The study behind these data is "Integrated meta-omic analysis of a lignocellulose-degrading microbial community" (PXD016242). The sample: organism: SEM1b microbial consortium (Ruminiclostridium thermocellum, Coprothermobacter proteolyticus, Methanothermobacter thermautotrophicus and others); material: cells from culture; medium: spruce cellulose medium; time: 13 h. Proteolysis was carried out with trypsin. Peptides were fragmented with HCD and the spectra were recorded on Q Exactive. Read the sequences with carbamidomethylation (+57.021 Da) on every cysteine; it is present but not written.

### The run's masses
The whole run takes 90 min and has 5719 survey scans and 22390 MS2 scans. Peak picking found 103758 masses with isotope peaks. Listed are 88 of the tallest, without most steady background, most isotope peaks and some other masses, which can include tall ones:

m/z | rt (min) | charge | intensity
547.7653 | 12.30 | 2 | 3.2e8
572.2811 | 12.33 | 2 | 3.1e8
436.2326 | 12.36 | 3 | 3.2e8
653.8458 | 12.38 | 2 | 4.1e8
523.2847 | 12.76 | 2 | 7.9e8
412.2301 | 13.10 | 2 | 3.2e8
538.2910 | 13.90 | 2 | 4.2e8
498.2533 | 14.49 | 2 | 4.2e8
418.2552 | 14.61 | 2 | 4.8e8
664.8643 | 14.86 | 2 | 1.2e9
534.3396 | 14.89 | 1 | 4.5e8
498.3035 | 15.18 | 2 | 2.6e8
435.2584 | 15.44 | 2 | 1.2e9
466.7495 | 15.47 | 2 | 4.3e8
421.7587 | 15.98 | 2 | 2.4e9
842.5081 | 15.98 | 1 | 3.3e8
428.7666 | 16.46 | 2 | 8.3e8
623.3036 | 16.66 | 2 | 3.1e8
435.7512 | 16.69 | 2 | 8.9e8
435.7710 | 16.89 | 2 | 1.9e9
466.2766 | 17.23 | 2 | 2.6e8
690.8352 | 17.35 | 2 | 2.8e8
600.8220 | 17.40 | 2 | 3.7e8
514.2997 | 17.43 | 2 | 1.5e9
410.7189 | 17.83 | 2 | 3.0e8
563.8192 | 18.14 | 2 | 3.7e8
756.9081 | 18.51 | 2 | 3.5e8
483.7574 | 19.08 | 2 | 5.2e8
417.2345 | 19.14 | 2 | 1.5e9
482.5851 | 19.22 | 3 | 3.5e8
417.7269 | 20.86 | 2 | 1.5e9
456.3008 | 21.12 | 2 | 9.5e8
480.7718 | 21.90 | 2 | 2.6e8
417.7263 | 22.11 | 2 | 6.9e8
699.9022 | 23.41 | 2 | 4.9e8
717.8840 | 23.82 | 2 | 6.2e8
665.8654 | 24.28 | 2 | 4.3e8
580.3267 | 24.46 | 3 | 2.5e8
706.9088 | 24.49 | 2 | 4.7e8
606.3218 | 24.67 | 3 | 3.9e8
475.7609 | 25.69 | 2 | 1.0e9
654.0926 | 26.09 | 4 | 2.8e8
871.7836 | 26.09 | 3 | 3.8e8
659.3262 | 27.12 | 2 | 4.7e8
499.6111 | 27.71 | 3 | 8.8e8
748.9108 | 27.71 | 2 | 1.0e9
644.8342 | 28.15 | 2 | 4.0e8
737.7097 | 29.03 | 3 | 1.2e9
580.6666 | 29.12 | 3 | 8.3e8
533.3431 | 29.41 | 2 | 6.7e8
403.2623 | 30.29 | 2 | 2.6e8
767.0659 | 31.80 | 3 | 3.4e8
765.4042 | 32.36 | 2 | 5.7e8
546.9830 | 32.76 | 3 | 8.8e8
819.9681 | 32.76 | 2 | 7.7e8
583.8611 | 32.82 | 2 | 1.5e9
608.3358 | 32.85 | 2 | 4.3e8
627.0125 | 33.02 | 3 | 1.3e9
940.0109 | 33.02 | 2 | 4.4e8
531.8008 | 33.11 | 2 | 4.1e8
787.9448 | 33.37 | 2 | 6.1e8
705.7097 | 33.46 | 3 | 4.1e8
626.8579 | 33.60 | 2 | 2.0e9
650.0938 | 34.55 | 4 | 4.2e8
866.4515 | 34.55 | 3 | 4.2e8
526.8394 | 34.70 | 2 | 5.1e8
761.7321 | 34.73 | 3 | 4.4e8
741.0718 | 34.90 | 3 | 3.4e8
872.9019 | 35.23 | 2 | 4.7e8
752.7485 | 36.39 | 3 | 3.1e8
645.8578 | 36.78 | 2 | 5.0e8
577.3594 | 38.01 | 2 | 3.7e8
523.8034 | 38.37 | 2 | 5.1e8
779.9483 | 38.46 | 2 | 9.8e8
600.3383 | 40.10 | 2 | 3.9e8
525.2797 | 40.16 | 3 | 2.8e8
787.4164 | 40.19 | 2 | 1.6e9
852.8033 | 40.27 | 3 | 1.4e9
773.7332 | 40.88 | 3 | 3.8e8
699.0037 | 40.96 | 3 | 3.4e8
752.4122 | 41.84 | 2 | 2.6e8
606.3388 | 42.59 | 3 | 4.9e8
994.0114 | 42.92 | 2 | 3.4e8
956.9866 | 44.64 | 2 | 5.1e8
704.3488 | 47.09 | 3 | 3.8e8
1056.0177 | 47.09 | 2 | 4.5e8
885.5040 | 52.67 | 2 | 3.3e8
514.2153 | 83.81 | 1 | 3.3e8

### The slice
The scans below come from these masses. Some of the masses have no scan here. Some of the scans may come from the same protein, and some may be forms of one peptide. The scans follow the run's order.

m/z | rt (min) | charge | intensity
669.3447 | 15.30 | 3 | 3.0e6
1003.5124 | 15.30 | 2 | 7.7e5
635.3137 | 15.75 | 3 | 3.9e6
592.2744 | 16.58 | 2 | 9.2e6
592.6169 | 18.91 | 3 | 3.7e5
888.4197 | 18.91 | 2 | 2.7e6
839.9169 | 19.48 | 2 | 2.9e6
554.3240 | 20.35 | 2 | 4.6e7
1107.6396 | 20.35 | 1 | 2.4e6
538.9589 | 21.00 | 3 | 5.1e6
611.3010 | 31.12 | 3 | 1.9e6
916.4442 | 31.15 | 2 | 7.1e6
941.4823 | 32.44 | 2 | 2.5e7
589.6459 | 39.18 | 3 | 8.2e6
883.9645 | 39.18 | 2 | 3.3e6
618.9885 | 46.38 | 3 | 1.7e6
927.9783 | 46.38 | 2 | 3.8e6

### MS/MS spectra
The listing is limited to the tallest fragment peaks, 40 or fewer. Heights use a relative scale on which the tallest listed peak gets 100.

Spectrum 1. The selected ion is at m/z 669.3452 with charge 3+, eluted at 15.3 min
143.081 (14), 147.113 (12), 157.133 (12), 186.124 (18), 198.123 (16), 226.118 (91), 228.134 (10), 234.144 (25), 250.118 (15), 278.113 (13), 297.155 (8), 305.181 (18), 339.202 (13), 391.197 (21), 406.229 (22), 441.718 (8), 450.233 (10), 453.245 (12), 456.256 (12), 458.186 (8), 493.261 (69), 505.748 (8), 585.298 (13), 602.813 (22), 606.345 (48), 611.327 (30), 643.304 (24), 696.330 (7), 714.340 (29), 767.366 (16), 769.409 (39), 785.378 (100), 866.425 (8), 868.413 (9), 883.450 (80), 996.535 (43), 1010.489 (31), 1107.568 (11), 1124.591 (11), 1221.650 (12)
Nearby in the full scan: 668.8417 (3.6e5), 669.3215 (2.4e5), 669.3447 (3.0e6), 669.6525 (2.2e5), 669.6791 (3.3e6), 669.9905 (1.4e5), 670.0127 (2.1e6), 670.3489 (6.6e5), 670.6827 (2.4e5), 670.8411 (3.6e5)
Putative peptide: AAGKQEEAPQINYISTASK 99%
From: Large ribosomal subunit protein uL3 (rpl3, O26110, Methanothermobacter thermautotrophicus)
Marked peaks:
143.081 14 b2
147.113 12 y1
157.133 12 ?
186.124 18 int GK
198.123 16 int PQ-CO
226.118 91 int PQ
228.134 10 int IN
234.144 25 y2
250.118 15 int NY-CO
278.113 13 int NY
297.155 8 int APQ
305.181 18 y3
339.202 13 int PQI
391.197 21 int INY
406.229 22 y4
441.718 8 b9²⁺
450.233 10 ?
453.245 12 int PQIN
456.256 12 b5
458.186 8 int QEEA
493.261 69 y5
505.748 8 b10²⁺
585.298 13 b6
602.813 22 y11-NH3²⁺
606.345 48 y6
611.327 30 y11²⁺
643.304 24 ?
696.330 7 b7-H2O
714.340 29 b7
767.366 16 b8-H2O
769.409 39 y7
785.378 100 b8
866.425 8 y8-NH3
868.413 9 ?
883.450 80 y8
996.535 43 y9
1010.489 31 b10
1107.568 11 y10-NH3
1124.591 11 y10
1221.650 12 y11

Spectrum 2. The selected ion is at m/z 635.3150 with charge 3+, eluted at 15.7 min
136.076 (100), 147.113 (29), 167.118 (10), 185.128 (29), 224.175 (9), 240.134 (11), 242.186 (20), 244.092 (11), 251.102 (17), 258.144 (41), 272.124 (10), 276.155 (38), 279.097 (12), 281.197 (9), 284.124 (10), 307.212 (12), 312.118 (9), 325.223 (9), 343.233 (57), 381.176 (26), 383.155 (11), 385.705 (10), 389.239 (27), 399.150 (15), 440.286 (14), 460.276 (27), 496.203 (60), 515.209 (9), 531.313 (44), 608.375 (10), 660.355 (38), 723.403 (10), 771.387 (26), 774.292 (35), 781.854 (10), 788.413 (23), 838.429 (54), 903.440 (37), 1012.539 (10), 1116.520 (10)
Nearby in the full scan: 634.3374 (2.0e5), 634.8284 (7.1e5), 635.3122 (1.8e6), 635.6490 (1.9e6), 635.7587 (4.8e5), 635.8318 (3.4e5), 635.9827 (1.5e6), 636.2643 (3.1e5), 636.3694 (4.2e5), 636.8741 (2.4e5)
Putative peptide: KLTPPADDYDQEAAIEK 99%
From: Large ribosomal subunit protein uL3 (rpl3, O26110, Methanothermobacter thermautotrophicus)
Marked peaks:
136.076 100 Imm-Y
147.113 29 y1
167.118 10 ?
185.128 29 int AI
224.175 9 b2-H2O
240.134 11 ?
242.186 20 b2
244.092 11 int DQ
251.102 17 int DY-CO
258.144 41 y2-H2O
272.124 10 int EAA
276.155 38 y2
279.097 12 int DY
281.197 9 ?
284.124 10 int PAD
307.212 12 ?
312.118 9 ?
325.223 9 b3-H2O
343.233 57 b3
381.176 26 int PPAD
383.155 11 ?
385.705 10 y7-H2O²⁺
389.239 27 y3
399.150 15 int PADD
440.286 14 b4
460.276 27 y4
496.203 60 int PPADD
515.209 9 ?
531.313 44 y5
608.375 10 b6
660.355 38 y6
723.403 10 b7
771.387 26 y7-NH3
774.292 35 ?
781.854 10 ?
788.413 23 y7
838.429 54 b8
903.440 37 y8
1012.539 10 ?
1116.520 10 b10

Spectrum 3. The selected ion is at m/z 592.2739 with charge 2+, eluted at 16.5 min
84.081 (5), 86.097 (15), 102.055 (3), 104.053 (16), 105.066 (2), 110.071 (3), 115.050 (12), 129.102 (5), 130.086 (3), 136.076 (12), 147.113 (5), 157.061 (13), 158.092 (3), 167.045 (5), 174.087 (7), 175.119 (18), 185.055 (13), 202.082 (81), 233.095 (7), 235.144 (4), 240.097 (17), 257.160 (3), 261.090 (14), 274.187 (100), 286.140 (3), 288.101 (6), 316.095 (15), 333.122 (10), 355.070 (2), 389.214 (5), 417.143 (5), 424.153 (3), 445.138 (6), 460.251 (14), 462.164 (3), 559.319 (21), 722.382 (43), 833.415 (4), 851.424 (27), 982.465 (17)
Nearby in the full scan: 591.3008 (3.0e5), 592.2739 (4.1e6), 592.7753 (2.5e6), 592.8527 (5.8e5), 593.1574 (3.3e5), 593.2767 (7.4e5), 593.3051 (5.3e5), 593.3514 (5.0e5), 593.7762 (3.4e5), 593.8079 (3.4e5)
Putative peptide: SNMEYVADVR 99%
From: Large ribosomal subunit protein uL3 (rpl3, O26110, Methanothermobacter thermautotrophicus)
Marked peaks:
84.081 5 ?
86.097 15 ?
102.055 3 Imm-E
104.053 16 Imm-M
105.066 2 ?
110.071 3 ?
115.050 12 ?
129.102 5 ?
130.086 3 ?
136.076 12 Imm-Y
147.113 5 ?
157.061 13 ?
158.092 3 y1-NH3
167.045 5 ?
174.087 7 a2
175.119 18 y1
185.055 13 b2-NH3
202.082 81 b2
233.095 7 int ME-CO
235.144 4 ?
240.097 17 ?
257.160 3 y2-NH3
261.090 14 int ME
274.187 100 y2
286.140 3 int VAD
288.101 6 ?
316.095 15 b3-NH3
333.122 10 b3
355.070 2 ?
389.214 5 y3
417.143 5 ?
424.153 3 int MEY
445.138 6 b4-NH3
460.251 14 y4
462.164 3 b4
559.319 21 y5
722.382 43 y6
833.415 4 y7-H2O
851.424 27 y7
982.465 17 y8

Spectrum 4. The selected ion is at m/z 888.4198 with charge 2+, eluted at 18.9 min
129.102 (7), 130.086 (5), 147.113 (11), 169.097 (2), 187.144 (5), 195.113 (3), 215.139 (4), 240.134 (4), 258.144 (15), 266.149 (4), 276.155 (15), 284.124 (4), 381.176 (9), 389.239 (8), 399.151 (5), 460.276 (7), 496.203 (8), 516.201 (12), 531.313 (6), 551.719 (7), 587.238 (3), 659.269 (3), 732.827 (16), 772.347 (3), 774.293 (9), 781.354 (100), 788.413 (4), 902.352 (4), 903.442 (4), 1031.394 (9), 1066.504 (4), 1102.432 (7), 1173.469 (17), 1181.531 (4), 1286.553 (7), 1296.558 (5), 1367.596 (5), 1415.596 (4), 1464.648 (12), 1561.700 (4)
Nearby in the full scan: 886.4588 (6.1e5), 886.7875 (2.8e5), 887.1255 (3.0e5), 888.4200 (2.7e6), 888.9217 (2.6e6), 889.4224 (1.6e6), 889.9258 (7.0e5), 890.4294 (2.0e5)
Against scan 2, the neutral mass is about 128.10 Da lighter. Recurring here: that scan's y1, y2, y3, y4, y5, y7 and y8. Moved by the same mass: scan 2's b3 to 215.139 (b2 here).
Putative peptide: LTPPADDYDQEAAIEK 99%
From: Large ribosomal subunit protein uL3 (rpl3, O26110, Methanothermobacter thermautotrophicus)
Marked peaks:
129.102 7 y1-H2O
130.086 5 y1-NH3
147.113 11 y1
169.097 2 int PA
187.144 5 a2
195.113 3 int PP
215.139 4 b2
240.134 4 ?
258.144 15 y2-H2O
266.149 4 int PPA
276.155 15 y2
284.124 4 int PAD
381.176 9 int PPAD
389.239 8 y3
399.151 5 int PADD
460.276 7 y4
496.203 8 int PPADD
516.201 12 ?
531.313 6 y5
551.719 7 ?
587.238 3 ?
659.269 3 int PPADDY
732.827 16 y13²⁺
772.347 3 y14-H2O²⁺
774.293 9 ?
781.354 100 y14²⁺
788.413 4 y7
902.352 4 ?
903.442 4 y8
1031.394 9 ?
1066.504 4 y9
1102.432 7 ?
1173.469 17 ?
1181.531 4 y10
1286.553 7 ?
1296.558 5 y11
1367.596 5 y12
1415.596 4 ?
1464.648 12 y13
1561.700 4 y14

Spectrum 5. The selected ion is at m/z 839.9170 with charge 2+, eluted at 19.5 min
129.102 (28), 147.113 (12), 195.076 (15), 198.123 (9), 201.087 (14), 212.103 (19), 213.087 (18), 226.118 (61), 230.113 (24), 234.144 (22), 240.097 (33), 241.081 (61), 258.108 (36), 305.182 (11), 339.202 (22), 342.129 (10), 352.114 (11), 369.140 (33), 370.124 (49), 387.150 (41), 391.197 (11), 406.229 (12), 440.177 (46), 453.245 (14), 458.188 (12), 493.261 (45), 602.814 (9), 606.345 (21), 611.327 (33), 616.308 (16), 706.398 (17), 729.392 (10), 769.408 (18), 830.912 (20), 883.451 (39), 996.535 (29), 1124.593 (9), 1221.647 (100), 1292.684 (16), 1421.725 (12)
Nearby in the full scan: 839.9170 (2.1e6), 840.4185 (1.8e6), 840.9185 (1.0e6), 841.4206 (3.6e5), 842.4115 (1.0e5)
Compared with scan 1, this peptide measures about 327.19 Da lighter. Recurring here: that scan's y5, y6, y7, y8, y9, y10, y11 and y11²⁺. Moved by the same mass: scan 1's b6 to 258.108 (b2 here), b7 to 387.150 (b3 here), b8 to 458.188 (b4 here).
Putative peptide: QEEAPQINYISTASK 99%
From: Large ribosomal subunit protein uL3 (rpl3, O26110, Methanothermobacter thermautotrophicus)
Marked peaks:
129.102 28 y1-H2O
147.113 12 y1
195.076 15 ?
198.123 9 int PQ-CO
201.087 14 int EA
212.103 19 ?
213.087 18 ?
226.118 61 int PQ
230.113 24 a2
234.144 22 y2
240.097 33 b2-H2O
241.081 61 b2-NH3
258.108 36 b2
305.182 11 y3
339.202 22 int PQI
342.129 10 ?
352.114 11 ?
369.140 33 b3-H2O
370.124 49 b3-NH3
387.150 41 b3
391.197 11 int INY
406.229 12 y4
440.177 46 b4-H2O
453.245 14 int PQIN
458.188 12 b4
493.261 45 y5
602.814 9 y11-NH3²⁺
606.345 21 y6
611.327 33 y11²⁺
616.308 16 int PQINY
706.398 17 ?
729.392 10 int PQINYI
769.408 18 y7
830.912 20 parent-H2O²⁺
883.451 39 y8
996.535 29 y9
1124.593 9 y10
1221.647 100 y11
1292.684 16 y12
1421.725 12 y13

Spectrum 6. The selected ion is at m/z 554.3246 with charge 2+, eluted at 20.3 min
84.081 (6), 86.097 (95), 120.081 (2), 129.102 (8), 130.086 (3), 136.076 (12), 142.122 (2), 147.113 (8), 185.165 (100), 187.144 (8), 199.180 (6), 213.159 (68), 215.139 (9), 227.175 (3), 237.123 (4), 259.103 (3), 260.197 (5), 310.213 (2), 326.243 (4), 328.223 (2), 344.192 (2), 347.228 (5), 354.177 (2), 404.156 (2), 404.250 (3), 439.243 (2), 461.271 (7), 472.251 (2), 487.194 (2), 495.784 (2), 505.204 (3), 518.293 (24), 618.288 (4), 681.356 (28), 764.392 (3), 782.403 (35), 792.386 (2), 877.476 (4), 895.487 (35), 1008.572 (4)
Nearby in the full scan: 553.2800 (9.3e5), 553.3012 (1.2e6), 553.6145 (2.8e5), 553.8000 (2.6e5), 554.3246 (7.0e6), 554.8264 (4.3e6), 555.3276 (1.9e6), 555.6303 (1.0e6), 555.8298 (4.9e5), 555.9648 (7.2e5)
Putative peptide: VLLTYGGGSIK 99%
From: Uncharacterized protein (SAMN05660923_00340, A0A1H2RCR6, Tepidimicrobium xylanilyticum)
Marked peaks:
84.081 6 Imm-K-NH3
86.097 95 Imm-L/I
120.081 2 ?
129.102 8 y1-H2O
130.086 3 y1-NH3
136.076 12 Imm-Y
142.122 2 ?
147.113 8 y1
185.165 100 a2
187.144 8 int LT-CO
199.180 6 int LL-CO
213.159 68 b2
215.139 9 int LT
227.175 3 int LL
237.123 4 ?
259.103 3 int GGGS
260.197 5 y2
310.213 2 int LLT-H2O
326.243 4 b3
328.223 2 int LLT
344.192 2 ?
347.228 5 y3
354.177 2 ?
404.156 2 ?
404.250 3 y4
439.243 2 y9-H2O²⁺
461.271 7 y5
472.251 2 ?
487.194 2 ?
495.784 2 y10-H2O²⁺
505.204 3 ?
518.293 24 y6
618.288 4 ?
681.356 28 y7
764.392 3 y8-H2O
782.403 35 y8
792.386 2 ?
877.476 4 y9-H2O
895.487 35 y9
1008.572 4 y10

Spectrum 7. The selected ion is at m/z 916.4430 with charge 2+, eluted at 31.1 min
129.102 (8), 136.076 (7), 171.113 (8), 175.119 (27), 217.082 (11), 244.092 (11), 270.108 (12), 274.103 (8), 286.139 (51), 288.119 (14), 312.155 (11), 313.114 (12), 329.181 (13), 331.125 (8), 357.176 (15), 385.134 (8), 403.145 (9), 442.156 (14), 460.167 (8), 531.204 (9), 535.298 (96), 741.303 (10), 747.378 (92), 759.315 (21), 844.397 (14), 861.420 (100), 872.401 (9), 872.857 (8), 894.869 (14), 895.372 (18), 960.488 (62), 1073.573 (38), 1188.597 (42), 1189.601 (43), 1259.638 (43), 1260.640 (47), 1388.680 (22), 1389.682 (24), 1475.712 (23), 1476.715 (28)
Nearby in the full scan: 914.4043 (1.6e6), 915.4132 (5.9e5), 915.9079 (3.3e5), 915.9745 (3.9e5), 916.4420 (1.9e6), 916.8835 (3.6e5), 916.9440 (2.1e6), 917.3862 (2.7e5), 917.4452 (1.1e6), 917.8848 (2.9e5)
Putative peptide: IGDASEADLVNPDGGFVR 99%
From: Large ribosomal subunit protein uL3 (rpl3, O26110, Methanothermobacter thermautotrophicus)
Marked peaks:
129.102 8 ?
136.076 7 ?
171.113 8 b2
175.119 27 y1
217.082 11 int SE
244.092 11 int GDA
270.108 12 int PDG
274.103 8 int DAS
286.139 51 b3
288.119 14 int ASE
312.155 11 ?
313.114 12 ?
329.181 13 a4
331.125 8 int GDAS
357.176 15 b4
385.134 8 ?
403.145 9 int DASE
442.156 14 ?
460.167 8 ?
531.204 9 ?
535.298 96 y5
741.303 10 b8-H2O
747.378 92 y7
759.315 21 b8
844.397 14 y8-NH3
861.420 100 y8
872.401 9 b9
872.857 8 ?
894.869 14 ?
895.372 18 ?
960.488 62 y9
1073.573 38 y10
1188.597 42 y11
1189.601 43 y11 M+1
1259.638 43 y12
1260.640 47 y12 M+1
1388.680 22 y13
1389.682 24 y13 M+1
1475.712 23 y14
1476.715 28 y14 M+1

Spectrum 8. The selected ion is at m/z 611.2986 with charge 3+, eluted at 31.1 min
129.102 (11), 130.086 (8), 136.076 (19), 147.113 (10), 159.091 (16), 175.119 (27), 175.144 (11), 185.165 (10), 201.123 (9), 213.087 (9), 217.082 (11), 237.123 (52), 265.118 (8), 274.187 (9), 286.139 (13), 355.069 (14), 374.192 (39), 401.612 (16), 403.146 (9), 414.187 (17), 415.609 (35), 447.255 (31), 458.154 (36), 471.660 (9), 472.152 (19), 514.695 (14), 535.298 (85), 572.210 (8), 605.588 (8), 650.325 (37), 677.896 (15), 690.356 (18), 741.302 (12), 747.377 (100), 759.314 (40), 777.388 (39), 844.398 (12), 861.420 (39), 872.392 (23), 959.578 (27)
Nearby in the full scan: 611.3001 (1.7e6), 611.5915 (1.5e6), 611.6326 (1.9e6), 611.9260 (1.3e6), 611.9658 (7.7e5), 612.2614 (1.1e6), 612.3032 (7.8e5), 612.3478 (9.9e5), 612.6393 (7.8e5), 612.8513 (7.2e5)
Same neutral mass as scan 7, at another charge and at about the same time. Recurring here: that scan's b3, b8, b9, y1, y5, y7 and y8.
Putative peptide: IGDASEADLVNPDGGFVR 99%
From: Large ribosomal subunit protein uL3 (rpl3, O26110, Methanothermobacter thermautotrophicus)
Marked peaks:
129.102 11 ?
130.086 8 ?
136.076 19 ?
147.113 10 ?
159.091 16 ?
175.119 27 y1
175.144 11 ?
185.165 10 ?
201.123 9 ?
213.087 9 int PD
217.082 11 int SE
237.123 52 ?
265.118 8 ?
274.187 9 y2
286.139 13 b3
355.069 14 ?
374.192 39 y7²⁺
401.612 16 ?
403.146 9 int DASE
414.187 17 ?
415.609 35 ?
447.255 31 ?
458.154 36 ?
471.660 9 ?
472.152 19 ?
514.695 14 ?
535.298 85 y5
572.210 8 ?
605.588 8 ?
650.325 37 y6
677.896 15 ?
690.356 18 ?
741.302 12 b8-H2O
747.377 100 y7
759.314 40 b8
777.388 39 ?
844.398 12 y8-NH3
861.420 39 y8
872.392 23 b9
959.578 27 ?

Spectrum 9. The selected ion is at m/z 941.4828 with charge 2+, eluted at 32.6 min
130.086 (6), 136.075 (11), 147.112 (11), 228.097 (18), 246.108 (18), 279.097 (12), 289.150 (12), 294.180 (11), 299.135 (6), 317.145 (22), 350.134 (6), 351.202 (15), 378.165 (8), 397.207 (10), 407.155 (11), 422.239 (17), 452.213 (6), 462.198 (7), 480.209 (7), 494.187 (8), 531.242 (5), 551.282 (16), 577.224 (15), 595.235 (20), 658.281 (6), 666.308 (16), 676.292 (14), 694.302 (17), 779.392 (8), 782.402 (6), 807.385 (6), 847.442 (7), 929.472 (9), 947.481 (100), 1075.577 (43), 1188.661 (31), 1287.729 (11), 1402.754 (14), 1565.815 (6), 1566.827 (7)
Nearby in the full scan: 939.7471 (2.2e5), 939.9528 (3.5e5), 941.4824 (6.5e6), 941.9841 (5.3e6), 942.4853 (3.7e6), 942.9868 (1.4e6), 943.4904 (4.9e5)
Putative peptide: unassigned

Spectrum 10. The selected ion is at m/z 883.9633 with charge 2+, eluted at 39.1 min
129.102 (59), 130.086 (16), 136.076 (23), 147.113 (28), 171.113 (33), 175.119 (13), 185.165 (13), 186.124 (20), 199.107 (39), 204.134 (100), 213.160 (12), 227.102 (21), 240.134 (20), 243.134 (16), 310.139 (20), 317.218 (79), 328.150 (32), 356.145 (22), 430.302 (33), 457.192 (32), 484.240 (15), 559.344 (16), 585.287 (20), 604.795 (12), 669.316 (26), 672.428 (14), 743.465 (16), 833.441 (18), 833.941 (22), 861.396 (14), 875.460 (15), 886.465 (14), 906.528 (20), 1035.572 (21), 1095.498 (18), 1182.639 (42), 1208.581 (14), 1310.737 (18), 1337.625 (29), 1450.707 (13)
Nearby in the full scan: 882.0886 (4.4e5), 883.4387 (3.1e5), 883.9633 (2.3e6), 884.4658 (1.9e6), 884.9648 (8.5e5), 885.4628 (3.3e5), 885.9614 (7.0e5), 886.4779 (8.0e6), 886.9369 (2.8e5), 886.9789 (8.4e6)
Putative peptide: TPEEKFEYALEILGK 99%
From: Large ribosomal subunit protein uL3 (rpl3, O26110, Methanothermobacter thermautotrophicus)
Marked peaks:
129.102 59 y1-H2O
130.086 16 y1-NH3
136.076 23 Imm-Y
147.113 28 y1
171.113 33 a2
175.119 13 ?
185.165 13 ?
186.124 20 y2-H2O
199.107 39 b2
204.134 100 y2
213.160 12 ?
227.102 21 int PE
240.134 20 ?
243.134 16 int LE
310.139 20 b3-H2O
317.218 79 y3
328.150 32 b3
356.145 22 int PEE
430.302 33 y4
457.192 32 b4
484.240 15 int PEEK
559.344 16 y5
585.287 20 b5
604.795 12 b10²⁺
669.316 26 b11²⁺
672.428 14 y6
743.465 16 y7
833.441 18 y14²⁺
833.941 22 y14²⁺ M+1
861.396 14 b7
875.460 15 ?
886.465 14 ?
906.528 20 y8
1035.572 21 y9
1095.498 18 b9
1182.639 42 y10
1208.581 14 b10
1310.737 18 y11
1337.625 29 b11
1450.707 13 b12

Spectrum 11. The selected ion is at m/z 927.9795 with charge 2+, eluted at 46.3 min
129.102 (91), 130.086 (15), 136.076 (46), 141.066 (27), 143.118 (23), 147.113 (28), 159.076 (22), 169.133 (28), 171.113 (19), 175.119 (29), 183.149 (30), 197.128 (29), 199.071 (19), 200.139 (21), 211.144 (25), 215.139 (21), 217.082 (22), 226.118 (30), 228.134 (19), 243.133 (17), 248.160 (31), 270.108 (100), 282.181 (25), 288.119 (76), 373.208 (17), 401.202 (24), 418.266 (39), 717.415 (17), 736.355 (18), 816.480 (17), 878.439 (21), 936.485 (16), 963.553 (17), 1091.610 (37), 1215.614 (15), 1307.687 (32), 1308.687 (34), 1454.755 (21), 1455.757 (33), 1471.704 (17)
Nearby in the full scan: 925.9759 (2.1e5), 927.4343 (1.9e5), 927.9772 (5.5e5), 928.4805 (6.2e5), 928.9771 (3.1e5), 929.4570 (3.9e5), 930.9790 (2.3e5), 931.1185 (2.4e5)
Putative peptide: ASEIFSEGAFVDAIAVTK 99%
From: Large ribosomal subunit protein uL3 (rpl3, O26110, Methanothermobacter thermautotrophicus)
Marked peaks:
129.102 91 y1-H2O
130.086 15 y1-NH3
136.076 46 ?
141.066 27 b2-H2O
143.118 23 int AV-CO
147.113 28 y1
159.076 22 b2
169.133 28 ?
171.113 19 int AV
175.119 29 ?
183.149 30 ?
197.128 29 ?
199.071 19 int SE-H2O
200.139 21 ?
211.144 25 ?
215.139 21 int EI-CO
217.082 22 int SE
226.118 30 ?
228.134 19 ?
243.133 17 int EI
248.160 31 y2
270.108 100 b3-H2O
282.181 25 ?
288.119 76 b3
373.208 17 a4
401.202 24 b4
418.266 39 y4
717.415 17 y7
736.355 18 ?
816.480 17 y8
878.439 21 ?
936.485 16 ?
963.553 17 y9
1091.610 37 y11
1215.614 15 ?
1307.687 32 y13
1308.687 34 y13 M+1
1454.755 21 y14
1455.757 33 y14 M+1
1471.704 17 ?

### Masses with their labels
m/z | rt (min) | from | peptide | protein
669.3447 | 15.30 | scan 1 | AAGKQEEAPQINYISTASK | rpl3
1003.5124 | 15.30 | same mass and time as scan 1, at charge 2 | AAGKQEEAPQINYISTASK | rpl3
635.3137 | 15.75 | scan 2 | KLTPPADDYDQEAAIEK | rpl3
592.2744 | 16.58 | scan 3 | SNMEYVADVR | rpl3
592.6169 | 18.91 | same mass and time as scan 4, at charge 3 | LTPPADDYDQEAAIEK | rpl3
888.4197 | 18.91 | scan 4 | LTPPADDYDQEAAIEK | rpl3
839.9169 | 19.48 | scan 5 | QEEAPQINYISTASK | rpl3
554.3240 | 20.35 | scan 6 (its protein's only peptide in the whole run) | VLLTYGGGSIK | Uncharacterized protein (A0A1H2RCR6) (rests on one peptide)
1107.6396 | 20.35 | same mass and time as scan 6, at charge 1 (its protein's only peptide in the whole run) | VLLTYGGGSIK | Uncharacterized protein (A0A1H2RCR6) (rests on one peptide)
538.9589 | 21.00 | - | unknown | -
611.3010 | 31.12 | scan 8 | IGDASEADLVNPDGGFVR | rpl3
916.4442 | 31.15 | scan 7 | IGDASEADLVNPDGGFVR | rpl3
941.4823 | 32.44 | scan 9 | unknown | -
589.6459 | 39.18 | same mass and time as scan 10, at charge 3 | TPEEKFEYALEILGK | rpl3
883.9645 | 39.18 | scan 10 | TPEEKFEYALEILGK | rpl3
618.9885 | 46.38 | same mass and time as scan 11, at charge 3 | ASEIFSEGAFVDAIAVTK | rpl3
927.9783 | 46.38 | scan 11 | ASEIFSEGAFVDAIAVTK | rpl3

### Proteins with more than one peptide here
- Scans 1, 2, 3, 4, 5, 7, 8, 10 and 11: 8 peptides of Large ribosomal subunit protein uL3 (rpl3, O26110, Methanothermobacter thermautotrophicus). These scans cover residues 112-128, 131-140, 168-182, 186-203, 268-285 and 316-334 of its 337 residues.